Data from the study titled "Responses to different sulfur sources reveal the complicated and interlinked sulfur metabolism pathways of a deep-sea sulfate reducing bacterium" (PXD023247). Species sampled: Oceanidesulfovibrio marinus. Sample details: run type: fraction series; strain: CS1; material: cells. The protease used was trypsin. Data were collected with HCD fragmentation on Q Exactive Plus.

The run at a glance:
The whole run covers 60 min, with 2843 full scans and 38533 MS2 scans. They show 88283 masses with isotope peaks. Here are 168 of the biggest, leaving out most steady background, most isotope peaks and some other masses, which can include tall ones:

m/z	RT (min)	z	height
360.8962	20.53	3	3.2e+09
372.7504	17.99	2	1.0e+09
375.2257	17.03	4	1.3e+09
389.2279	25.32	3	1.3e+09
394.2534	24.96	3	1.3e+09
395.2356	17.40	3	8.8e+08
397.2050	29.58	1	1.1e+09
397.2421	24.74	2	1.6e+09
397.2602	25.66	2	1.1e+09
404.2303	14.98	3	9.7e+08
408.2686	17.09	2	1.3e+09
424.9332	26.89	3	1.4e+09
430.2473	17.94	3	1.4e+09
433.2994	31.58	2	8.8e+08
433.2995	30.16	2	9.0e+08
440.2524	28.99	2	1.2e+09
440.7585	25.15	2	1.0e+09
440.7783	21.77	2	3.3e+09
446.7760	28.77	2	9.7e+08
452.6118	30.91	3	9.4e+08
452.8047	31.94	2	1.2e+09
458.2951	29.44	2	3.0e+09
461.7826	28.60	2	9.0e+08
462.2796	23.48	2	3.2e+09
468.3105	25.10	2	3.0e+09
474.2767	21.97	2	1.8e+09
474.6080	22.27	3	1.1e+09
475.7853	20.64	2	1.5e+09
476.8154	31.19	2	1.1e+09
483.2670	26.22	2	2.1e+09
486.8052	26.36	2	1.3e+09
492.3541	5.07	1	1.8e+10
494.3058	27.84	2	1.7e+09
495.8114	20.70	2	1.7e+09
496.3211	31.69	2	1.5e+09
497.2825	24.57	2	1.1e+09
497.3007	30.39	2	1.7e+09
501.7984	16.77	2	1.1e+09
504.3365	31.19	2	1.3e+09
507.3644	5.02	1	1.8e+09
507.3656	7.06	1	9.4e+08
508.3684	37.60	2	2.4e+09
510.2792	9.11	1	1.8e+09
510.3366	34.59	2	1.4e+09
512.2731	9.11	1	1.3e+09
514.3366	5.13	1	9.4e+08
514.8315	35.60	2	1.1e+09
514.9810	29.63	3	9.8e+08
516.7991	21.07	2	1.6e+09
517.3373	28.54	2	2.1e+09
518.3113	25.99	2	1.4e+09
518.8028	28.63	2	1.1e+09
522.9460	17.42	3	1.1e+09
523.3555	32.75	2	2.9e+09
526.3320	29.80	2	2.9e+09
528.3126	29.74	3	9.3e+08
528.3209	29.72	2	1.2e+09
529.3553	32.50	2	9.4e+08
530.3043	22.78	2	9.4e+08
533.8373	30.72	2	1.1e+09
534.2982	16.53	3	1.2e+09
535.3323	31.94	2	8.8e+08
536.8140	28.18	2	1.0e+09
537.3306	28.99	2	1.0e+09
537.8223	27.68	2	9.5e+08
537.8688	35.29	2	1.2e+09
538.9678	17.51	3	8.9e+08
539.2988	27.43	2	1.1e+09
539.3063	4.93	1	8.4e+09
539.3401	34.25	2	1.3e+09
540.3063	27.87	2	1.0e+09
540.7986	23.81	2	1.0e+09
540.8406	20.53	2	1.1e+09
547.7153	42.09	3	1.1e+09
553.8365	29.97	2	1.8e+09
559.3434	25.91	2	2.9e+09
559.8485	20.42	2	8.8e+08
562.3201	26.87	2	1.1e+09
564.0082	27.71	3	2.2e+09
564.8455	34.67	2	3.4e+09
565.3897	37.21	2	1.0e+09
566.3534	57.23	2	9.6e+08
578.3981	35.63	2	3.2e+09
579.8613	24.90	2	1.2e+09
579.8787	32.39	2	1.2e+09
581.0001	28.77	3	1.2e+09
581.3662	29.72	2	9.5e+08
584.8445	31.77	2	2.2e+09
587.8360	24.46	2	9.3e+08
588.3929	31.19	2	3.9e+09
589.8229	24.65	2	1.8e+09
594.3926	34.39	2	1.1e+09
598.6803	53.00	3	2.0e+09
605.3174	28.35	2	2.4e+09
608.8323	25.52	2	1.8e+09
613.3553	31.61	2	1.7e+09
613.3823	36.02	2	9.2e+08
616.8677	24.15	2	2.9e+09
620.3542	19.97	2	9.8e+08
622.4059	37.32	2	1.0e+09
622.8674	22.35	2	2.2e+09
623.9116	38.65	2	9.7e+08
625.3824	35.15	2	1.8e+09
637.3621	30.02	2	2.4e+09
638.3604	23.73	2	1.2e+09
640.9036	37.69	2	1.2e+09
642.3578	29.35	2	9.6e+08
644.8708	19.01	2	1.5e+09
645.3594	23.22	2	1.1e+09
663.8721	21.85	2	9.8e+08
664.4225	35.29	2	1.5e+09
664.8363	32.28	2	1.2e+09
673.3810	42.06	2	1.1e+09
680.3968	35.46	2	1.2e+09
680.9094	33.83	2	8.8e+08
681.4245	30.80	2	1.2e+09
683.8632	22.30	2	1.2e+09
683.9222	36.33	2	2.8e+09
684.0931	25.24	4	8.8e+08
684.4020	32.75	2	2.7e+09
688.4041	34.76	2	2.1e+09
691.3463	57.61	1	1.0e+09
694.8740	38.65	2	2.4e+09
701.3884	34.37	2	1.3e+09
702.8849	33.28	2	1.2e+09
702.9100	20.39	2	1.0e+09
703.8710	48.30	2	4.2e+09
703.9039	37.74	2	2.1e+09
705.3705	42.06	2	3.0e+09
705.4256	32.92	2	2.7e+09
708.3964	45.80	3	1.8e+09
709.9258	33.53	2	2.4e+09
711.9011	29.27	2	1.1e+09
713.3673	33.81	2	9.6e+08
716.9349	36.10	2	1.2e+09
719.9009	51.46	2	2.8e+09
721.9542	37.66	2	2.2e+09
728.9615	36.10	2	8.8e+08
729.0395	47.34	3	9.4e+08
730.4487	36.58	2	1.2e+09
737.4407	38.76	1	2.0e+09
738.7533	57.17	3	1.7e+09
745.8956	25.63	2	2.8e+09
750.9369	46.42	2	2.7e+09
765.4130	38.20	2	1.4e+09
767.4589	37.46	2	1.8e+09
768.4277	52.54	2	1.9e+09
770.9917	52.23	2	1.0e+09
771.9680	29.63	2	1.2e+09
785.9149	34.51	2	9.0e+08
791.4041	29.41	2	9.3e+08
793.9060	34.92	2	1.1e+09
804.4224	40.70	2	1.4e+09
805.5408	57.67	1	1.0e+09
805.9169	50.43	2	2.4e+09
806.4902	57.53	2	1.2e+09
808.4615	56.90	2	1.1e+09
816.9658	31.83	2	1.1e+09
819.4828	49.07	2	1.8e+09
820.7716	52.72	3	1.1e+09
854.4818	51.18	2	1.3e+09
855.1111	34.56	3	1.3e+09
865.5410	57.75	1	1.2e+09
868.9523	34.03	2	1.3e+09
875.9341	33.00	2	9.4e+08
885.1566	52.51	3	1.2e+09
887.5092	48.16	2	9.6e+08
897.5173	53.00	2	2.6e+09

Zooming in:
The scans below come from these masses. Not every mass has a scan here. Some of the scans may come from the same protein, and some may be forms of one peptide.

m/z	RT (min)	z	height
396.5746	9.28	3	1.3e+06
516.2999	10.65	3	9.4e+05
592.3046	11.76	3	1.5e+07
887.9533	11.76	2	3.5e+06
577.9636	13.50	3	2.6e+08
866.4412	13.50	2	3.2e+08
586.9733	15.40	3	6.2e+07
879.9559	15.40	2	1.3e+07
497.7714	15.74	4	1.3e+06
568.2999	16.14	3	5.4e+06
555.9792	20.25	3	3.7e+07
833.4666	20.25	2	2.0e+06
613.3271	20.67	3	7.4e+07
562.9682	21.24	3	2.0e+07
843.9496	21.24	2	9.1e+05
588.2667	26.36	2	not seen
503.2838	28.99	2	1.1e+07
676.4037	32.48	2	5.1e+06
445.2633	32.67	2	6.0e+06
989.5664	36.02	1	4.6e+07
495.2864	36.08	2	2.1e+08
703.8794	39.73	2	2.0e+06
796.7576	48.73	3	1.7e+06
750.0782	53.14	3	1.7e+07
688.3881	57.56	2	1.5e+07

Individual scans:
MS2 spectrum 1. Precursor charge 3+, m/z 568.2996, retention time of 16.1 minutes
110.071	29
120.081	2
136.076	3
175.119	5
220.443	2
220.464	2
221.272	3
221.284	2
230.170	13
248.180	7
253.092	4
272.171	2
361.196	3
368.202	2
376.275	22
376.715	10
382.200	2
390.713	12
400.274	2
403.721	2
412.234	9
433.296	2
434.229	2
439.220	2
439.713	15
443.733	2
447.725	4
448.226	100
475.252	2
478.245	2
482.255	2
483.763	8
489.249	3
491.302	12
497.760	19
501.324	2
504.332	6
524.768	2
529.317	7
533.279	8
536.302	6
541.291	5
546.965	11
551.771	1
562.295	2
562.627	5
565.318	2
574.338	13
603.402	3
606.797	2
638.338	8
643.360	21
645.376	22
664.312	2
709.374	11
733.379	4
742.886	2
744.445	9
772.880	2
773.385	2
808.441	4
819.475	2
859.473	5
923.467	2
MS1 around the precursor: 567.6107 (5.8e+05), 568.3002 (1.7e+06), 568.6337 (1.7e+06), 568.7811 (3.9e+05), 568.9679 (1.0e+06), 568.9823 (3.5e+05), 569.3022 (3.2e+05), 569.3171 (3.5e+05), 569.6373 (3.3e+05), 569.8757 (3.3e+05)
Candidate peptides:
  [TMT6plex]-GLENHDVAM[Oxidation]DK[TMT6plex], 99%
Protein: histidine kinase (DQK91_09320, A0A6P1ZGG1)
Peak labels:
448.226,b6(2+)
110.071,imm H
645.376,y4-64
376.275,y1
643.360,b4
497.760,b7(2+)
439.713,b6-17(2+)
574.338,y3-64
230.170,tag ion
390.713,b5(2+)
491.302,y2
709.374,y4
546.965,p-64(3+)
744.445,y5-64
638.338,y3
533.279,b8(2+)
529.317,b3
562.627,p-17(3+)
859.473,y6-64
808.441,y5
253.092,int HD
489.249,b7-17(2+)
562.295,p-18(3+)
524.768,b8-17(2+)
439.220,b6-18(2+)
382.200,b5-17(2+)
606.797,b9(2+)
923.467,y6
664.312,b10(2+)
400.274,b2
501.324,a3

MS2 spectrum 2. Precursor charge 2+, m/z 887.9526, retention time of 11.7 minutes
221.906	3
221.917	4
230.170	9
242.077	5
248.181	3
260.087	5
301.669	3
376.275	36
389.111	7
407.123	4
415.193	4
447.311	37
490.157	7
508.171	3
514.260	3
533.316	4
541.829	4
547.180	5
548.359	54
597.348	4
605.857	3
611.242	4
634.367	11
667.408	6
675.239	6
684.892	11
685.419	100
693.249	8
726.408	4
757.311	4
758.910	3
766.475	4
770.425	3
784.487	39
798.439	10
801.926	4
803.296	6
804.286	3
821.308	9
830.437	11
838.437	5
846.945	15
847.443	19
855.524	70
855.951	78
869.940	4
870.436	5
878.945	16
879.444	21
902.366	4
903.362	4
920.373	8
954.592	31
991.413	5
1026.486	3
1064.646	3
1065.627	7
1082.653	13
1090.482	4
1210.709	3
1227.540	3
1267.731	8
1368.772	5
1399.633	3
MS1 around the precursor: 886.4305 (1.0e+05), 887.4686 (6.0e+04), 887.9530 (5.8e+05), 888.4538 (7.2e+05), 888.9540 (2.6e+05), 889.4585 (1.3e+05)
Candidate peptides:
  DGSM[Oxidation]TGQQVAVHTAK[TMT6plex], 99%
Protein: Uncharacterized protein (E8L03_08700, A0ABX6NEH1)
Peak labels:
685.419,y4
855.951,p-64(2+)
855.524,y6
548.359,y3
784.487,y5
447.311,y2
376.275,y1
954.592,y7
879.444,p-17(2+)
878.945,p-18(2+)
1082.653,y8
634.367,y10(2+)
830.437,y14(2+)
684.892,y11(2+)
798.439,y14-64(2+)
821.308,b8
230.170,tag ion
1267.731,y10
920.373,b9
693.249,b7
490.157,b5-18
389.111,b4-18
1065.627,y8-17
803.296,b8-18
667.408,y4-18
675.239,b7-18
991.413,b10
260.087,b3
242.077,b3-18
547.180,b6-18
1368.772,y11
1090.482,b11
597.348,y9-17(2+)
903.362,b9-18+i
415.193,int TGQQ
801.926,y13(2+)
902.366,b9-18
407.123,b4
541.829,y8(2+)
757.311,b8-64
766.475,y5-18
533.316,y8-17(2+)
804.286,b8-17
1227.540,b12
1026.486,b11-64
1399.633,b14
1210.709,y9
508.171,b5
1064.646,y8-18
605.857,y9(2+)

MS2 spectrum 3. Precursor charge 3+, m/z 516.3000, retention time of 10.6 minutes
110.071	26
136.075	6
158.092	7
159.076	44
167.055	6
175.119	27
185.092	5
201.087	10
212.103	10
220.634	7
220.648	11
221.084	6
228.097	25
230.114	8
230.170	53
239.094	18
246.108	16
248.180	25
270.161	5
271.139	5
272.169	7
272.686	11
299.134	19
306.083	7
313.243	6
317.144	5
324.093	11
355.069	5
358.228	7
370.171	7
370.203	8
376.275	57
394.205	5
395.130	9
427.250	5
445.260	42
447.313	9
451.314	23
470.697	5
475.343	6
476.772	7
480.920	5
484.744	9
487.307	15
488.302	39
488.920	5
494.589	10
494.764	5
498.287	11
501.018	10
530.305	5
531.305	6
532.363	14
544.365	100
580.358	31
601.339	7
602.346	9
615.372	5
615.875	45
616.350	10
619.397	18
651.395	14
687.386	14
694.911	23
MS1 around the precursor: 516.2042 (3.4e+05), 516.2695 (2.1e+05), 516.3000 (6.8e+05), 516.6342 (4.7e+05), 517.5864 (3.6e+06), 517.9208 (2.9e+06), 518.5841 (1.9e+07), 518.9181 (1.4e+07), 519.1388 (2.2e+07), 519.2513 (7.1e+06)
Candidate peptides:
  SASAAEEK[TMT6plex]PAK[TMT6plex], 99%
Protein: Uncharacterized protein (E8L03_08700, A0ABX6NEH1)
Peak labels:
544.365,y3
376.275,y1
230.170,tag ion
615.875,y7(2+)
159.076,b2
580.358,y6(2+)
228.097,b3-18
451.314,y4(2+)
694.911,y9(2+)
299.134,b4-18
246.108,b3
487.307,int EK[TMT6plex]
651.395,y8(2+)
687.386,int AEEK[TMT6plex]
272.686,y3(2+)
201.087,int AE
212.103,int ASA-18
616.350,int EEK[TMT6plex]
447.313,y2
230.114,int ASA
370.171,b5-18
317.144,b4

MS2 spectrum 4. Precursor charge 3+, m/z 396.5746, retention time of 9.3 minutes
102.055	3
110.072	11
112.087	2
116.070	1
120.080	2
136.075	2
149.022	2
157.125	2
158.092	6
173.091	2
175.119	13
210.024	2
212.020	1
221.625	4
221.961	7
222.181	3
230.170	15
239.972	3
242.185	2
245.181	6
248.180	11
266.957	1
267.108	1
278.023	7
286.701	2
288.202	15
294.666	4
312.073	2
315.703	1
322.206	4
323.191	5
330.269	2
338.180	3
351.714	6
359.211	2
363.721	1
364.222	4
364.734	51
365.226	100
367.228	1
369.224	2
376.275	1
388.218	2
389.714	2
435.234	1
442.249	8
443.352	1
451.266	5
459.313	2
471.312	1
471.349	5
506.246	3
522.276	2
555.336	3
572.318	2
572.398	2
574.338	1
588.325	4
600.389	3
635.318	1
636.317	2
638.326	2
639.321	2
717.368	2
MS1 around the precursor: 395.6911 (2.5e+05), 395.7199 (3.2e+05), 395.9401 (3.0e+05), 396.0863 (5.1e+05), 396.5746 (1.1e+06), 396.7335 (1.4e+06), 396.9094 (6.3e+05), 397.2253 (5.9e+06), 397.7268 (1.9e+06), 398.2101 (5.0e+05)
Candidate peptides: unidentified

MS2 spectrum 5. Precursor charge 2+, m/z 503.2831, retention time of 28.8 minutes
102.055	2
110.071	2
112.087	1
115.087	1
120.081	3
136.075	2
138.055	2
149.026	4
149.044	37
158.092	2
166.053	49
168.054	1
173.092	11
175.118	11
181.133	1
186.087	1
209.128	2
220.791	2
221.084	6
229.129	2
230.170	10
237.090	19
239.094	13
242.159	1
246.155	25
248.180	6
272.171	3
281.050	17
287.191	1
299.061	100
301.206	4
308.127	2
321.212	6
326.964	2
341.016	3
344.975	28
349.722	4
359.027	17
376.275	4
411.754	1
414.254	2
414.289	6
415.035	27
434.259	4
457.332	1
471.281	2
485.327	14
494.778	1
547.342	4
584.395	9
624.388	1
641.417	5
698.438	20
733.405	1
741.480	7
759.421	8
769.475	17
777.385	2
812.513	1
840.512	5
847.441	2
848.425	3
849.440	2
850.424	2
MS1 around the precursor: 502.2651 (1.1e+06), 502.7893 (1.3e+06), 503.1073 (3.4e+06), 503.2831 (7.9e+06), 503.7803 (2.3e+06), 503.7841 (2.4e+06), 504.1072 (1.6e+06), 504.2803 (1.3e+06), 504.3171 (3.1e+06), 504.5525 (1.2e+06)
Candidate peptides:
  [TMT6plex]-ALAVGGAAM[Oxidation], 99%
Protein: Uncharacterized protein (E8L03_08700, A0ABX6NEH1)
Peak labels:
166.053,y1
698.438,b6
237.090,y2
769.475,b7
485.327,b3
173.092,y2-64
230.170,tag ion
584.395,b4
741.480,a7
414.289,b2
840.512,b8
641.417,b5
301.206,b1
471.281,p-64(2+)
102.055,y1-64
308.127,y3
186.087,int GGA
812.513,a8
457.332,a3

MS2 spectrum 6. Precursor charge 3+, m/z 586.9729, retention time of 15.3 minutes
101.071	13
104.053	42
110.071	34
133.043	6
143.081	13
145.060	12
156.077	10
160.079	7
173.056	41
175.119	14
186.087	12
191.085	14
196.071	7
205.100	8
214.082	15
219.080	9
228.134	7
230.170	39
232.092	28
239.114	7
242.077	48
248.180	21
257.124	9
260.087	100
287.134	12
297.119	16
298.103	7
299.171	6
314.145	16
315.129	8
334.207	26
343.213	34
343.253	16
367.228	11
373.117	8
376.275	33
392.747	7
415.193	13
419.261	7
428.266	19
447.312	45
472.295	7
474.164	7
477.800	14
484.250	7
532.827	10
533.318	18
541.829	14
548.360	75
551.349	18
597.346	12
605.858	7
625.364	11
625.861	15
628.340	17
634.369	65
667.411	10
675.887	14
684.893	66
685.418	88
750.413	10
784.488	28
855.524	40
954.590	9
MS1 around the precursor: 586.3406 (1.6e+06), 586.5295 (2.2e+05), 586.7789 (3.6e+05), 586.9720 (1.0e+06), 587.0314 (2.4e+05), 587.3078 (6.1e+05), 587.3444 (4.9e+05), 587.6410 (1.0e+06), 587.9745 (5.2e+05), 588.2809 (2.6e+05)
Against scan 2, the neutral mass is about 15.99 Da lighter. Shared peaks include that scan's y4, y5, y6, y7, y8(2+), y9(2+), y10(2+) and y11(2+).
Candidate peptides:
  DGSMTGQQVAVHTAK[TMT6plex], 99%
Protein: Uncharacterized protein (E8L03_08700, A0ABX6NEH1)
Peak labels:
260.087,b3
685.418,y4
548.360,y3
684.893,y11(2+)
634.369,y10(2+)
242.077,b3-18
447.312,y2
104.053,imm M
173.056,b2
855.524,y6
230.170,tag ion
343.213,y4(2+)
110.071,imm H
376.275,y1
232.092,a3
784.488,y5
334.207,y4-18(2+)
428.266,y6(2+)
533.318,y8-17(2+)
314.145,int GQQ
625.861,y10-17(2+)
675.887,y11-18(2+)
541.829,y8(2+)
191.085,int SM-28
477.800,y7(2+)
415.193,int TGQQ
101.071,imm Q
597.346,y9-17(2+)
145.060,a2
186.087,int GQ
287.134,int TGQ
625.364,y10-18(2+)
667.411,y4-18
532.827,y8-18(2+)
750.413,y12(2+)
954.590,y7
257.124,int QQ
219.080,int SM
373.117,b4-18
239.114,int HT
392.747,y5(2+)
419.261,y6-18(2+)
228.134,int QV
605.858,y9(2+)
474.164,b5-18
299.171,int QVA

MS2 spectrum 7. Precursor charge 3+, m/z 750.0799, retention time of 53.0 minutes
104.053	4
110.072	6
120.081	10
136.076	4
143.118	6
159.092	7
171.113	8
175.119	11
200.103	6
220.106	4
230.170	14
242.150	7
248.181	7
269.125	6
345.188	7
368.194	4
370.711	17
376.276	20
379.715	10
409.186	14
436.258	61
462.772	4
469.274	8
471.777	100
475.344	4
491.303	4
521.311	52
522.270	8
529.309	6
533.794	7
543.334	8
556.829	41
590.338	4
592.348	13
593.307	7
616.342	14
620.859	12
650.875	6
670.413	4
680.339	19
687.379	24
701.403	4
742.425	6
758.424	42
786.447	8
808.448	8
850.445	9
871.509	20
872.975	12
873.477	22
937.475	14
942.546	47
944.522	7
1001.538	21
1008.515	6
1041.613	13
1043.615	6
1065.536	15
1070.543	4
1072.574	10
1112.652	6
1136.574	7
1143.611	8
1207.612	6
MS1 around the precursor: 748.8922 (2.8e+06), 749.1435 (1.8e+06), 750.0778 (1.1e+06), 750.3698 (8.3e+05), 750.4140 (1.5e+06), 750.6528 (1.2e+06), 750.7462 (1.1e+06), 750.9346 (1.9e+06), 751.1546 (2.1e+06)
Candidate peptides:
  [TMT6plex]-EALGTGLAVAAGASVASALSM[Oxidation]R, 99%
Protein: Uncharacterized protein (E8L03_08700, A0ABX6NEH1)
Peak labels:
942.546,b8
758.424,b6
687.379,y7-64
873.477,y9-64
1001.538,y11-64
871.509,b7
680.339,y6
1065.536,y11
616.342,y6-64
230.170,tag ion
409.186,y3
937.475,y9
1041.613,b9
175.119,y1
1072.574,y12-64
850.445,y8
786.447,y8-64
543.334,b3
522.270,y4
1143.611,y13-64
345.188,y3-64
593.307,y5
944.522,y10-64
1136.574,y12
242.150,int ALG
1008.515,y10
1207.612,y13
200.103,int AAG
1112.652,b10
529.309,y5-64
104.053,imm M
701.403,b5

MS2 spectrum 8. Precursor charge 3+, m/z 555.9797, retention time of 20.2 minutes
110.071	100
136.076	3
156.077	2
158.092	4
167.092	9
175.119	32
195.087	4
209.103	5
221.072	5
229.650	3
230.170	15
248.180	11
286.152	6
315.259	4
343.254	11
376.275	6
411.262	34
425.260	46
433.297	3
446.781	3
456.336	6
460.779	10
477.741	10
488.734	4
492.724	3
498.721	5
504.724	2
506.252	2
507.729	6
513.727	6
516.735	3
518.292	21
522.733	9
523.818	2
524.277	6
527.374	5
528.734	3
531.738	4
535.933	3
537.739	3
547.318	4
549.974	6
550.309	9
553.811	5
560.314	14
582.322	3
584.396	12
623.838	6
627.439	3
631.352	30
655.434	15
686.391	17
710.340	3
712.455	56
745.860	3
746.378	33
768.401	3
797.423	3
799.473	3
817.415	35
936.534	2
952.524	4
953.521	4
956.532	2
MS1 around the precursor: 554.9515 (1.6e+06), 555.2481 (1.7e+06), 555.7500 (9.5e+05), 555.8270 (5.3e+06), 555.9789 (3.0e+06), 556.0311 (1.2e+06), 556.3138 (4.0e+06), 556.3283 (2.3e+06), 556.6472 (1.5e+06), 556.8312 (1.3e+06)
Candidate peptides:
  [TMT6plex]-ILAGAGHADAGTVQR, 99%
Protein: Heme ABC exporter ATP-binding protein CcmA (ccmA, A0A6P1ZIJ3)
Peak labels:
110.071,imm H
712.455,b6
425.260,b7(2+)
817.415,y8
746.378,y7
175.119,y1
631.352,y6
518.292,b9(2+)
230.170,tag ion
655.434,b5
560.314,y5
584.396,b4
343.254,b1
477.741,y9(2+)
460.779,b8(2+)
167.092,int GH-28
550.309,p-18(3+)+i
286.152,y2-17
549.974,p-18(3+)
456.336,b2
623.838,b12-18(2+)
527.374,b3
209.103,int HA
553.811,b10(2+)
195.087,int GH
315.259,a1
158.092,y1-17
627.439,a5
582.322,b11(2+)
506.252,y10(2+)
Probable co-eluting peptide: [TMT6plex]-LVEDIHR [z=2] - b4 686.391, y6 768.401, b5 799.473, b6 936.534

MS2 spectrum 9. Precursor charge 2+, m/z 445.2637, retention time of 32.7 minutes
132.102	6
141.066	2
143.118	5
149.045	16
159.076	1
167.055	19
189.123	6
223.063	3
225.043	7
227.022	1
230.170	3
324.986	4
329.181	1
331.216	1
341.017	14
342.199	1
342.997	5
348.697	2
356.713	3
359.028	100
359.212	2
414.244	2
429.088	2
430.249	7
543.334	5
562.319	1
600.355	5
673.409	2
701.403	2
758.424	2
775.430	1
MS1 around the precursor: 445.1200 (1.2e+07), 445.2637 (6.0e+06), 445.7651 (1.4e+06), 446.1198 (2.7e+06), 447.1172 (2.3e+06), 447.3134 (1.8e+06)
Against scan 7, this peptide measures about 1358.71 Da lighter. The peaks in common include scan 7's b3, b5 and b6.
Candidate peptides:
  [TMT6plex]-EALGTGL, 99%
Protein: Uncharacterized protein (E8L03_08700, A0ABX6NEH1)
Peak labels:
430.249,b2
189.123,y2
132.102,y1
543.334,b3
600.355,b4
230.170,tag ion
701.403,b5
359.212,b1
758.424,b6
673.409,a5
329.181,y4-18
331.216,a1

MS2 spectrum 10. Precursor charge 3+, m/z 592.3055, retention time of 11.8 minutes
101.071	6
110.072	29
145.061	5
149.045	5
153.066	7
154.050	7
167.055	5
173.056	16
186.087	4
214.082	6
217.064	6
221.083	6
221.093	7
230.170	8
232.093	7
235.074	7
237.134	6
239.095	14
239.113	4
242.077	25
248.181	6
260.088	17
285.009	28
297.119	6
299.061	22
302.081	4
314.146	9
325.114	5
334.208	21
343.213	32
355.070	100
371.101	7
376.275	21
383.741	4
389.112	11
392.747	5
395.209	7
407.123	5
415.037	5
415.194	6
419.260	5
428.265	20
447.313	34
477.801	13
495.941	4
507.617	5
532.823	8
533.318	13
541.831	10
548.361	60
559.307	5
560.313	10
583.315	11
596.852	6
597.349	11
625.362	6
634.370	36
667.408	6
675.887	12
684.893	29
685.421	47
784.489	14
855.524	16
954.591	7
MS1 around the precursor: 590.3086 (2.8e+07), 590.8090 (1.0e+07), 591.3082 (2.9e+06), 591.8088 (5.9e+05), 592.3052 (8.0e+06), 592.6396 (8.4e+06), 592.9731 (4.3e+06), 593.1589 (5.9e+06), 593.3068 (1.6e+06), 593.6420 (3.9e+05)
Same neutral mass as scan 2, in a different charge state and at about the same time. Shared peaks include scan 2's y3, y4, y5, y6, y7, y8(2+), y10(2+) and y11(2+).
Candidate peptides:
  DGSM[Oxidation]TGQQVAVHTAK[TMT6plex], 99%
Protein: Uncharacterized protein (E8L03_08700, A0ABX6NEH1)
Peak labels:
548.361,y3
685.421,y4
634.370,y10(2+)
447.313,y2
343.213,y4(2+)
110.072,imm H
684.893,y11(2+)
242.077,b3-18
334.208,y4-18(2+)
376.275,y1
428.265,y6(2+)
260.088,b3
855.524,y6
173.056,b2
784.489,y5
477.801,y7(2+)
533.318,y8-17(2+)
675.887,y11-18(2+)
389.112,b4-18
597.349,y9-17(2+)
541.831,y8(2+)
314.146,int GQQ
230.170,tag ion
532.823,y8-18(2+)
954.591,y7
232.093,a3
235.074,int SM[Oxidation]
667.408,y4-18
101.071,imm Q
217.064,int SM[Oxidation]-18
237.134,int VH
625.362,y10-18(2+)
596.852,y9-18(2+)
415.194,int TGQQ
145.061,a2
419.260,y6-18(2+)
392.747,y5(2+)
407.123,b4
239.113,int HT
186.087,int GQ
383.741,y5-18(2+)

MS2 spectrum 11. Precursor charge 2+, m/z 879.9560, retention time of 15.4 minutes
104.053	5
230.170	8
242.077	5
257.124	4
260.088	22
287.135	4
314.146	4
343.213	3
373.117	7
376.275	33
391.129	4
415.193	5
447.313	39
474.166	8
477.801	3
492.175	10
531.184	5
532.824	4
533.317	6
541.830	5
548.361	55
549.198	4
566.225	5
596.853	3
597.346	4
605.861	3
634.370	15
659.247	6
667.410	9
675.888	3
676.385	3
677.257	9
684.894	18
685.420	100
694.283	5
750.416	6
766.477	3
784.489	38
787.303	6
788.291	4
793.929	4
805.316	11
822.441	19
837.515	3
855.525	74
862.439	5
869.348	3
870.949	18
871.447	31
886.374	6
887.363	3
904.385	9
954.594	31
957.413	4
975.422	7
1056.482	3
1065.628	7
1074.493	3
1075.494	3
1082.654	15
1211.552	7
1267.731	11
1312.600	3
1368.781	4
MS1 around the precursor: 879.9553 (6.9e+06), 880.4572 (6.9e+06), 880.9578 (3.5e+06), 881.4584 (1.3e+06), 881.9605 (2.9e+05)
The same neutral mass as scan 6, at another charge and at about the same time. Recurring here: that scan's y6, y7, y7(2+), y8(2+), y9(2+), y10(2+), y11(2+) and y12(2+).
Candidate peptides:
  DGSMTGQQVAVHTAK[TMT6plex], 99%
Protein: Uncharacterized protein (E8L03_08700, A0ABX6NEH1)
Peak labels:
685.420,y4
855.525,y6
548.361,y3
447.313,y2
784.489,y5
376.275,y1
954.594,y7
871.447,p-17(2+)
260.088,b3
822.441,y14(2+)
684.894,y11(2+)
870.949,p-18(2+)
1082.654,y8
634.370,y10(2+)
1267.731,y10
805.316,b8
492.175,b5
667.410,y4-18
904.385,b9
677.257,b7
230.170,tag ion
474.166,b5-18
373.117,b4-18
1211.552,b12
1065.628,y8-17
975.422,b10
659.247,b7-18
750.416,y12(2+)
886.374,b9-18
533.317,y8-17(2+)
787.303,b8-18
531.184,b6-18
415.193,int TGQQ
104.053,imm M
541.830,y8(2+)
242.077,b3-18
1368.781,y11
793.929,y13(2+)
314.146,int GQQ
957.413,b10-18
532.824,y8-18(2+)
788.291,b8-17
597.346,y9-17(2+)
287.135,int TGQ
257.124,int QQ
391.129,b4
549.198,b6
676.385,y11-17(2+)
1075.494,b11+i
837.515,y6-18
477.801,y7(2+)
605.861,y9(2+)
1074.493,b11
1312.600,b13
887.363,b9-17
675.888,y11-18(2+)
766.477,y5-18
1056.482,b11-18
596.853,y9-18(2+)

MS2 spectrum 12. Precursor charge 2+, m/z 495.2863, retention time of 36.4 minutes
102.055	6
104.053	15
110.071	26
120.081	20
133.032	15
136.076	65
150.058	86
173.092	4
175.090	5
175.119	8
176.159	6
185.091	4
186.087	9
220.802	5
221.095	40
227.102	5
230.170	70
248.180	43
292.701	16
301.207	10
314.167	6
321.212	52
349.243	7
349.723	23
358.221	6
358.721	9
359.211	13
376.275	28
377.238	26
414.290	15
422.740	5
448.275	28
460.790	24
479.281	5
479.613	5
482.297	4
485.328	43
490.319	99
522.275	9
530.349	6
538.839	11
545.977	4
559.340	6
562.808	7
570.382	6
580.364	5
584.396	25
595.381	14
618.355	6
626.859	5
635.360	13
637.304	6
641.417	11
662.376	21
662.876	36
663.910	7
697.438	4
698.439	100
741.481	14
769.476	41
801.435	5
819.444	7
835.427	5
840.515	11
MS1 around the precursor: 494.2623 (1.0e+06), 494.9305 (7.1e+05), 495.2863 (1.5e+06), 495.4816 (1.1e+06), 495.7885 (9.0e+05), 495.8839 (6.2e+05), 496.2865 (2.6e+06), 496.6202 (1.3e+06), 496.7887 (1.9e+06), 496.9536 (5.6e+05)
Against scan 5, the neutral mass is about 15.99 Da lighter. The peaks in common include scan 5's b1, b2, b3, b4, b5, b6, b7 and b8. Shifted by that mass: that scan's y1 to 150.058, y2 to 221.095.
Candidate peptides:
  [TMT6plex]-ALAVGGAAM, 99%
Protein: Uncharacterized protein (E8L03_08700, A0ABX6NEH1)
Peak labels:
698.439,b6
150.058,y1
230.170,tag ion
485.328,b3
769.476,b7
221.095,y2
584.396,b4
104.053,imm M
414.290,b2
741.481,a7
641.417,b5
840.515,b8
301.207,b1
186.087,int GGA

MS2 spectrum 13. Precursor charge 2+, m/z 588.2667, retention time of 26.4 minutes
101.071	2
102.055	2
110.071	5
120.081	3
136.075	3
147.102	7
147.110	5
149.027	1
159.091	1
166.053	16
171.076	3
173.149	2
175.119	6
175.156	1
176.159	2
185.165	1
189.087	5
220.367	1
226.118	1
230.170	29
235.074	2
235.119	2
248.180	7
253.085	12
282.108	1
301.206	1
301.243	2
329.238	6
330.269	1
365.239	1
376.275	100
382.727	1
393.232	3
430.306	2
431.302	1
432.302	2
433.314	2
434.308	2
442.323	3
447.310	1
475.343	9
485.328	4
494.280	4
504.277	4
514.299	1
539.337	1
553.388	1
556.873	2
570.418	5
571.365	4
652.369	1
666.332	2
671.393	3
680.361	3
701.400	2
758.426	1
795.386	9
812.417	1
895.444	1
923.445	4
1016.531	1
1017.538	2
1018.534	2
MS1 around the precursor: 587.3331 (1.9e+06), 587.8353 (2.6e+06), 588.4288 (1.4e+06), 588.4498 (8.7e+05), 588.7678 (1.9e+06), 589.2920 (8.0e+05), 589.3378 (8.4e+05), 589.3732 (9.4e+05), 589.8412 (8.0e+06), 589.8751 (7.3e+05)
Candidate peptides:
  [TMT6plex]-YTWDQSM[Oxidation], 99%
Protein: Uncharacterized protein (E8L03_08700, A0ABX6NEH1)
Peak labels:
230.170,tag ion
166.053,y1
253.085,y2
795.386,b4
189.087,y2-64
494.280,b2
923.445,b5
393.232,b1
136.075,imm Y
680.361,b3
235.074,y2-18
101.071,imm Q
102.055,y1-64
159.091,imm W
895.444,a5
365.239,a1
652.369,a3

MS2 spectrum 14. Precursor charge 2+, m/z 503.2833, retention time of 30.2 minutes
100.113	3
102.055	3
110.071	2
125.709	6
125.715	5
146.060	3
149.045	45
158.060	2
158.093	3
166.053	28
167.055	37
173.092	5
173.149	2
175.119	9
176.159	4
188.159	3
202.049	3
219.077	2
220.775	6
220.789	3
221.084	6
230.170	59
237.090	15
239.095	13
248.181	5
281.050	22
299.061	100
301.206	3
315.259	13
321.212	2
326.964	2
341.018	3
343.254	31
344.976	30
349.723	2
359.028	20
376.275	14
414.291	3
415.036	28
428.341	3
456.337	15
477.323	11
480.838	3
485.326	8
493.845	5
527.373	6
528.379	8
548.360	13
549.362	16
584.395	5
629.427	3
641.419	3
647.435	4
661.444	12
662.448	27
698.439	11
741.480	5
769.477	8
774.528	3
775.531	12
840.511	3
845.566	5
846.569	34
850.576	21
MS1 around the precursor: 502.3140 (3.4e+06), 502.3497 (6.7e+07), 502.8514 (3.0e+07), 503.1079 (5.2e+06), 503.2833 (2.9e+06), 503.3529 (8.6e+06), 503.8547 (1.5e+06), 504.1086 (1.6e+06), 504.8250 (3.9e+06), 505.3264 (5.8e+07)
The same precursor as scan 5. Recurring here: that scan's b3, b4, b5, b6, b7, b8, y1 and y2.
Candidate peptides:
  [TMT6plex]-ALAVGGAAM[Oxidation], 90%
Protein: Uncharacterized protein (E8L03_08700, A0ABX6NEH1)
Peak labels:
230.170,tag ion
166.053,y1
237.090,y2
698.439,b6
485.326,b3
769.477,b7
173.092,y2-64
584.395,b4
741.480,a7
414.291,b2
301.206,b1
641.419,b5
102.055,y1-64
840.511,b8

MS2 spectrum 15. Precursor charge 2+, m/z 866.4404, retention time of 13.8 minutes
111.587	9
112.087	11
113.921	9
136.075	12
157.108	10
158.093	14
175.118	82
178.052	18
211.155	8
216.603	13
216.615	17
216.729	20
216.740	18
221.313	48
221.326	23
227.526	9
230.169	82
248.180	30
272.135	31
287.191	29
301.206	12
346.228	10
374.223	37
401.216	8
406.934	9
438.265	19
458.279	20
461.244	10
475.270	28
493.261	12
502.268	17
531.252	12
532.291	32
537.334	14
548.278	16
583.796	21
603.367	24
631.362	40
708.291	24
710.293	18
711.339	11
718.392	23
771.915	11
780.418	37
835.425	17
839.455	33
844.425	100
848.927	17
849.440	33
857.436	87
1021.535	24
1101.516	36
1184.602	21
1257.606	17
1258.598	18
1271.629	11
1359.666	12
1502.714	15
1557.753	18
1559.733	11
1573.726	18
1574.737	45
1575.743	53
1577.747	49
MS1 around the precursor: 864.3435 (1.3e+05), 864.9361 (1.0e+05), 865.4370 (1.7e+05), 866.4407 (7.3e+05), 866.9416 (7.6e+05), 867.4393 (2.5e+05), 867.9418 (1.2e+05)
Candidate peptides:
  [TMT6plex]-GSTGVSTTTYSTANR, 99%
Protein: Uncharacterized protein (E8L03_08700, A0ABX6NEH1)
Peak labels:
857.436,p-18(2+)
175.118,y1
230.169,tag ion
631.362,b5
374.223,b2
1101.516,y10
532.291,b4
272.135,y2-17
287.191,b1
475.270,b3
1021.535,b9
603.367,a5
718.392,b6
1184.602,b10
1557.753,b14
1258.598,y12+i
1257.606,y12
548.278,y5
158.093,y1-17
136.075,imm Y
531.252,y5-17
1271.629,b11
711.339,y6
112.087,imm R-17
461.244,y4
346.228,a2
157.108,y1-18

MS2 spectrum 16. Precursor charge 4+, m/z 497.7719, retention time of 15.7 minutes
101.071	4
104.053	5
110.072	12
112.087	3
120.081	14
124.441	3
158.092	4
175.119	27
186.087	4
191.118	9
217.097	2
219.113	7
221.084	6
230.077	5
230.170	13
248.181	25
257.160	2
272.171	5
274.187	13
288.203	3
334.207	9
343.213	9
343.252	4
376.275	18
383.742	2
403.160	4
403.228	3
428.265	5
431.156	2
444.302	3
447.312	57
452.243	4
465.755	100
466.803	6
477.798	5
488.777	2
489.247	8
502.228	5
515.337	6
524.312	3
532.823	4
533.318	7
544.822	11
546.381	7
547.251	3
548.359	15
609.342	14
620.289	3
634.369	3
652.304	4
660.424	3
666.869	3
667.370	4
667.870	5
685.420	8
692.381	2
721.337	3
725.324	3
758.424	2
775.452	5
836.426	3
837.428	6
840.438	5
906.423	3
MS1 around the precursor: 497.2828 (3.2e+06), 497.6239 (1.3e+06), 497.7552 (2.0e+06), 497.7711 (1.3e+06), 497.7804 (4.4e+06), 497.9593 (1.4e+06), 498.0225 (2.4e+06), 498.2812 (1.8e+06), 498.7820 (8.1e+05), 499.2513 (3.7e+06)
Relative to scan 11, the neutral mass is about 229.16 Da heavier. The peaks in common include scan 11's y1, y2, y3, y4, y7(2+) and y10(2+). Moved by the same mass: that scan's b3 to 489.247, b4 to 620.289, b5 to 721.337, b7 to 906.423.
Candidate peptides:
  [TMT6plex]-DGSMTGQQVAVHTAK[TMT6plex], 99%
Protein: Uncharacterized protein (E8L03_08700, A0ABX6NEH1)
Peak labels:
447.312,y2
376.275,y1
548.359,y3
230.170,tag ion
110.072,imm H
343.213,y4(2+)
334.207,y4-18(2+)
489.247,b3
685.420,y4
533.318,y8-17(2+)
477.798,y7(2+)
428.265,y6(2+)
104.053,imm M
101.071,imm Q
532.823,y8-18(2+)
620.289,b4
634.369,y10(2+)
906.423,b7
721.337,b5
383.742,y5-18(2+)

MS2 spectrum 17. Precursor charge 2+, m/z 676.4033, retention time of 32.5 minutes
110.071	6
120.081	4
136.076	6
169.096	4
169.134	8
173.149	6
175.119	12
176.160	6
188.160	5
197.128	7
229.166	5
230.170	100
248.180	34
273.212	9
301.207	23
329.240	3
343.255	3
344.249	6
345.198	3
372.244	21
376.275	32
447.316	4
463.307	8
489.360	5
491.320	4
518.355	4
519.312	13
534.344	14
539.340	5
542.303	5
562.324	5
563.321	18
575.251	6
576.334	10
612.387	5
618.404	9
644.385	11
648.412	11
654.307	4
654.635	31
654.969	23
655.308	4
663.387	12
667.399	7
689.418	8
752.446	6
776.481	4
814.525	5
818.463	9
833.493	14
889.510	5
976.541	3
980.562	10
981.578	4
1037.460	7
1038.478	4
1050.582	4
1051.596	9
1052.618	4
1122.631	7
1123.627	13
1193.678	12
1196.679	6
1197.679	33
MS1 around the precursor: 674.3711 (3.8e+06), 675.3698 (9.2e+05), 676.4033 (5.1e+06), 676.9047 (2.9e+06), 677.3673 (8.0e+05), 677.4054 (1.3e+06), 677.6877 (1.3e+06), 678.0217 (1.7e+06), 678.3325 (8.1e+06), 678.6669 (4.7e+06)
Candidate peptides:
  [TMT6plex]-AAFGIEASK[TMT6plex], 99%
Protein: Deacylase (DQK91_21030, A0A6P1ZA41)
Peak labels:
230.170,tag ion
376.275,y1
301.207,b1
372.244,b2
833.493,y6
534.344,y3
519.312,b3
663.387,y4
576.334,b4
980.562,y7
1051.596,y8
818.463,b6
273.212,a1
689.418,b5
463.307,y2
667.399,p-18(2+)
344.249,a2
120.081,imm F
491.320,a3

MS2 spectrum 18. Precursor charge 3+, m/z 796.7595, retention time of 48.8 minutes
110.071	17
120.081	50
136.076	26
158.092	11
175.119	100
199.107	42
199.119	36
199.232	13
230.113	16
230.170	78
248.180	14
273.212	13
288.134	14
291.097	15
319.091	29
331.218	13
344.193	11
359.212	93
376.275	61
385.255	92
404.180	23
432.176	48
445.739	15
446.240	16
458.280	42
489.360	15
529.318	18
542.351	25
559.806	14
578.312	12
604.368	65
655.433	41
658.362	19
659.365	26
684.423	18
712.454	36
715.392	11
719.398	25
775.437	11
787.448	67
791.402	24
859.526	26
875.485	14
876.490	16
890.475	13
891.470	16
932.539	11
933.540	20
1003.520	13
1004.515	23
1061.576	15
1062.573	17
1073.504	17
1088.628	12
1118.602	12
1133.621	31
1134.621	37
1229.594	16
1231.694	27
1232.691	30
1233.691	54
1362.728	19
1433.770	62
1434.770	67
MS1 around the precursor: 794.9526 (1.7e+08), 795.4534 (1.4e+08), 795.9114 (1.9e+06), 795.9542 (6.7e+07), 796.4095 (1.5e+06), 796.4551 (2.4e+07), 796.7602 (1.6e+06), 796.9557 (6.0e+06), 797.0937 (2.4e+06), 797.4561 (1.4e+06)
Candidate peptides:
  [TMT6plex]-VNVIGFTQAGVDNEC[Carbamidomethyl]GIPIR, 99%
Protein: Deacylase (DQK91_21030, A0A6P1ZA41)
Peak labels:
175.119,y1
385.255,y3
230.170,tag ion
120.081,imm F
655.433,b4
712.454,b5
859.526,b6
542.351,b3
1073.504,y9
1229.594,y11
1088.628,b8
158.092,y1-17
715.392,y6

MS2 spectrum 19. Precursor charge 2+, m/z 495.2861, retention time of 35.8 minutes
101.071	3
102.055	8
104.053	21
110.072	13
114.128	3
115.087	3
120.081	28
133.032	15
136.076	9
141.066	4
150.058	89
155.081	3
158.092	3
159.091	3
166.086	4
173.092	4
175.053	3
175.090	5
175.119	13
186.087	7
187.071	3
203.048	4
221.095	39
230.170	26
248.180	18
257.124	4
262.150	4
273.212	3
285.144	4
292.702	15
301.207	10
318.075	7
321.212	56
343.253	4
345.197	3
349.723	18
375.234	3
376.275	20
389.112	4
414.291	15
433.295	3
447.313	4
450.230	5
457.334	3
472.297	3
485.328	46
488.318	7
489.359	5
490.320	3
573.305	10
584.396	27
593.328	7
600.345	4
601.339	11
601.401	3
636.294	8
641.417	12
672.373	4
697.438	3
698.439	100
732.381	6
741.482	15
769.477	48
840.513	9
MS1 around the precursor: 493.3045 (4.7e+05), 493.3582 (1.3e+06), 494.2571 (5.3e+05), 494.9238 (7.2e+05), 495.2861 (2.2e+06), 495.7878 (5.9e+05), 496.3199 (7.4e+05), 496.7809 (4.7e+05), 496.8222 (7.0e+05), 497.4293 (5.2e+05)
Same precursor as scan 12. The peaks in common include scan 12's b3, b4, b5, b6, b7, b8, y1 and y2.
Candidate peptides:
  [TMT6plex]-ALAVGGAAM, 99%
Protein: Uncharacterized protein (E8L03_08700, A0ABX6NEH1)
Peak labels:
698.439,b6
150.058,y1
769.477,b7
485.328,b3
221.095,y2
584.396,b4
230.170,tag ion
104.053,imm M
414.291,b2
741.482,a7
641.417,b5
301.207,b1
840.513,b8
186.087,int GGA
257.124,int GGAA
457.334,a3
273.212,a1

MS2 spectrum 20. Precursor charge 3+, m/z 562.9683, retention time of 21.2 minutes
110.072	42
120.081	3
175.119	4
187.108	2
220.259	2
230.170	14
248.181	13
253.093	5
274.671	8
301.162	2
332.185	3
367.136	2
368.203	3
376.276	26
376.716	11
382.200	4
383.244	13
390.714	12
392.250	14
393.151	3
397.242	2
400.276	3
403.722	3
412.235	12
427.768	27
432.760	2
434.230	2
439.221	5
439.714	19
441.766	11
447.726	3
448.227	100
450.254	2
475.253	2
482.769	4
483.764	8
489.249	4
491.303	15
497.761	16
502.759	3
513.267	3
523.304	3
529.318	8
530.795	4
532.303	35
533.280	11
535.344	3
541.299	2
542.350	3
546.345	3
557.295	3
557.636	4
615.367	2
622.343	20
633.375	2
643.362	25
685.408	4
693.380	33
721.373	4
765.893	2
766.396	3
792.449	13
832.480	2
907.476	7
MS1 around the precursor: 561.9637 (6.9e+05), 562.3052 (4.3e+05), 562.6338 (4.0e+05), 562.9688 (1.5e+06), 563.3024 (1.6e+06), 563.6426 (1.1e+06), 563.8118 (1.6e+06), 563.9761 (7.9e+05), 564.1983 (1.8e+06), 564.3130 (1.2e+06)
Relative to scan 1, this peptide measures about 15.99 Da lighter. Shared peaks include that scan's b3, b4, b5(2+), b6(2+), b7(2+), b8(2+), y1 and y2. Shifted by that mass: that scan's y3 to 622.343, y4 to 693.380, y5 to 792.449, y6 to 907.476.
Candidate peptides:
  [TMT6plex]-GLENHDVAMDK[TMT6plex], 99%
Protein: histidine kinase (DQK91_09320, A0A6P1ZGG1)
Peak labels:
448.227,b6(2+)
110.072,imm H
693.380,y4
376.276,y1
643.362,b4
622.343,y3
439.714,b6-17(2+)
497.761,b7(2+)
491.303,y2
230.170,tag ion
792.449,y5
390.714,b5(2+)
533.280,b8(2+)
529.318,b3
907.476,y6
253.093,int HD
439.221,b6-18(2+)
382.200,b5-17(2+)
489.249,b7-17(2+)
400.276,b2
557.295,p-17(3+)
367.136,int NHD
615.367,a4

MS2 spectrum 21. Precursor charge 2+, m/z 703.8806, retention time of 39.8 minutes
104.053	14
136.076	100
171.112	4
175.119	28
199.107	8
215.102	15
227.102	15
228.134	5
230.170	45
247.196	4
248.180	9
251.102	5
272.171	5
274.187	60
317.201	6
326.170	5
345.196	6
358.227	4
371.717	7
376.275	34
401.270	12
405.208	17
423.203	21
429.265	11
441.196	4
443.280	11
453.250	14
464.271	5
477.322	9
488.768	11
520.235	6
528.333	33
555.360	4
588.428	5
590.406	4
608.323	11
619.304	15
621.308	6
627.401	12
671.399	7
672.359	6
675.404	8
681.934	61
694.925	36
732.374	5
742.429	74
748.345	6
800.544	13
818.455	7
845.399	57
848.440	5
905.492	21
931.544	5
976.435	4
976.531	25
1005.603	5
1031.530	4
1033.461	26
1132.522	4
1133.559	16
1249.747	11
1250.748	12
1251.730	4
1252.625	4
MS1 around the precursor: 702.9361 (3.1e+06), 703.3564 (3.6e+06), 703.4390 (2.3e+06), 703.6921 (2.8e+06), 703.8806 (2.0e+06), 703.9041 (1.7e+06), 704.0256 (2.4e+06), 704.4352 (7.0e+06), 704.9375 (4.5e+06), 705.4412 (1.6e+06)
Candidate peptides:
  [TMT6plex]-DFELNVADVR, 90%
Protein: Deacylase (DQK91_21030, A0A6P1ZA41)
Peak labels:
274.187,y2
230.170,tag ion
175.119,y1
1133.559,b8
621.308,b3
345.196,b1
317.201,a1
848.440,b5
464.271,a2
Probable co-eluting peptide: [TMT6plex]-SFGSPIITK[TMT6plex] [z=2] - y1 376.275, y2 477.322, y3 590.406, b4 608.323, y5 800.544, b6 818.455, b7 931.544

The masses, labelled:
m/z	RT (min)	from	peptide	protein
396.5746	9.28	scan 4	no label	-
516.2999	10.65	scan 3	SASAAEEK[TMT6plex]PAK[TMT6plex]	Uncharacterized protein (A0ABX6NEH1)
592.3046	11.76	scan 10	DGSM[Oxidation]TGQQVAVHTAK[TMT6plex]	Uncharacterized protein (A0ABX6NEH1)
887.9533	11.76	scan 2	DGSM[Oxidation]TGQQVAVHTAK[TMT6plex]	Uncharacterized protein (A0ABX6NEH1)
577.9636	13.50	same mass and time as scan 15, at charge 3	[TMT6plex]-GSTGVSTTTYSTANR	Uncharacterized protein (A0ABX6NEH1)
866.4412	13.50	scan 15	[TMT6plex]-GSTGVSTTTYSTANR	Uncharacterized protein (A0ABX6NEH1)
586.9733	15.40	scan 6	DGSMTGQQVAVHTAK[TMT6plex]	Uncharacterized protein (A0ABX6NEH1)
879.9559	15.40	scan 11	DGSMTGQQVAVHTAK[TMT6plex]	Uncharacterized protein (A0ABX6NEH1)
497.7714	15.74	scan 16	[TMT6plex]-DGSMTGQQVAVHTAK[TMT6plex]	Uncharacterized protein (A0ABX6NEH1)
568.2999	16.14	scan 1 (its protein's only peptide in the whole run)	[TMT6plex]-GLENHDVAM[Oxidation]DK[TMT6plex]	histidine kinase (A0A6P1ZGG1) (rests on one peptide)
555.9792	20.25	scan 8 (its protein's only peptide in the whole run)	[TMT6plex]-ILAGAGHADAGTVQR	ccmA (rests on one peptide)
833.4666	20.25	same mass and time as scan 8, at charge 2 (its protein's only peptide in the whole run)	[TMT6plex]-ILAGAGHADAGTVQR	ccmA (rests on one peptide)
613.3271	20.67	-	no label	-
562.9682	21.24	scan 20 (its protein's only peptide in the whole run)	[TMT6plex]-GLENHDVAMDK[TMT6plex]	histidine kinase (A0A6P1ZGG1) (rests on one peptide)
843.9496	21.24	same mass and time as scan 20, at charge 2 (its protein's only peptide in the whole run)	[TMT6plex]-GLENHDVAMDK[TMT6plex]	histidine kinase (A0A6P1ZGG1) (rests on one peptide)
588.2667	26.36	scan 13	[TMT6plex]-YTWDQSM[Oxidation]	Uncharacterized protein (A0ABX6NEH1)
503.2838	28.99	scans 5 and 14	[TMT6plex]-ALAVGGAAM[Oxidation]	Uncharacterized protein (A0ABX6NEH1)
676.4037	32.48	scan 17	[TMT6plex]-AAFGIEASK[TMT6plex]	Deacylase (A0A6P1ZA41)
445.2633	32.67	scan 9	[TMT6plex]-EALGTGL	Uncharacterized protein (A0ABX6NEH1)
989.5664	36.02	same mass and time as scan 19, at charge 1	[TMT6plex]-ALAVGGAAM	Uncharacterized protein (A0ABX6NEH1)
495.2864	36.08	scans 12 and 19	[TMT6plex]-ALAVGGAAM	Uncharacterized protein (A0ABX6NEH1)
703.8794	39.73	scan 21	[TMT6plex]-DFELNVADVR	Deacylase (A0A6P1ZA41)
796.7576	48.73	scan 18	[TMT6plex]-VNVIGFTQAGVDNEC[Carbamidomethyl]GIPIR	Deacylase (A0A6P1ZA41)
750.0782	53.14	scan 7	[TMT6plex]-EALGTGLAVAAGASVASALSM[Oxidation]R	Uncharacterized protein (A0ABX6NEH1)
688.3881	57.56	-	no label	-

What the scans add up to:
- Scans 2, 3, 5, 6, 7, 9, 10, 11, 12, 13, 14, 15, 16 and 19: 7 peptides of Uncharacterized protein (E8L03_08700, A0ABX6NEH1). These scans cover residues 11-34, 51-87, 104-110 and 118-128 of its 140 residues.
- Scans 17, 18 and 21: 3 peptides of Deacylase (DQK91_21030, A0A6P1ZA41). These scans cover residues 229-237, 266-275 and 390-409 of its 486 residues.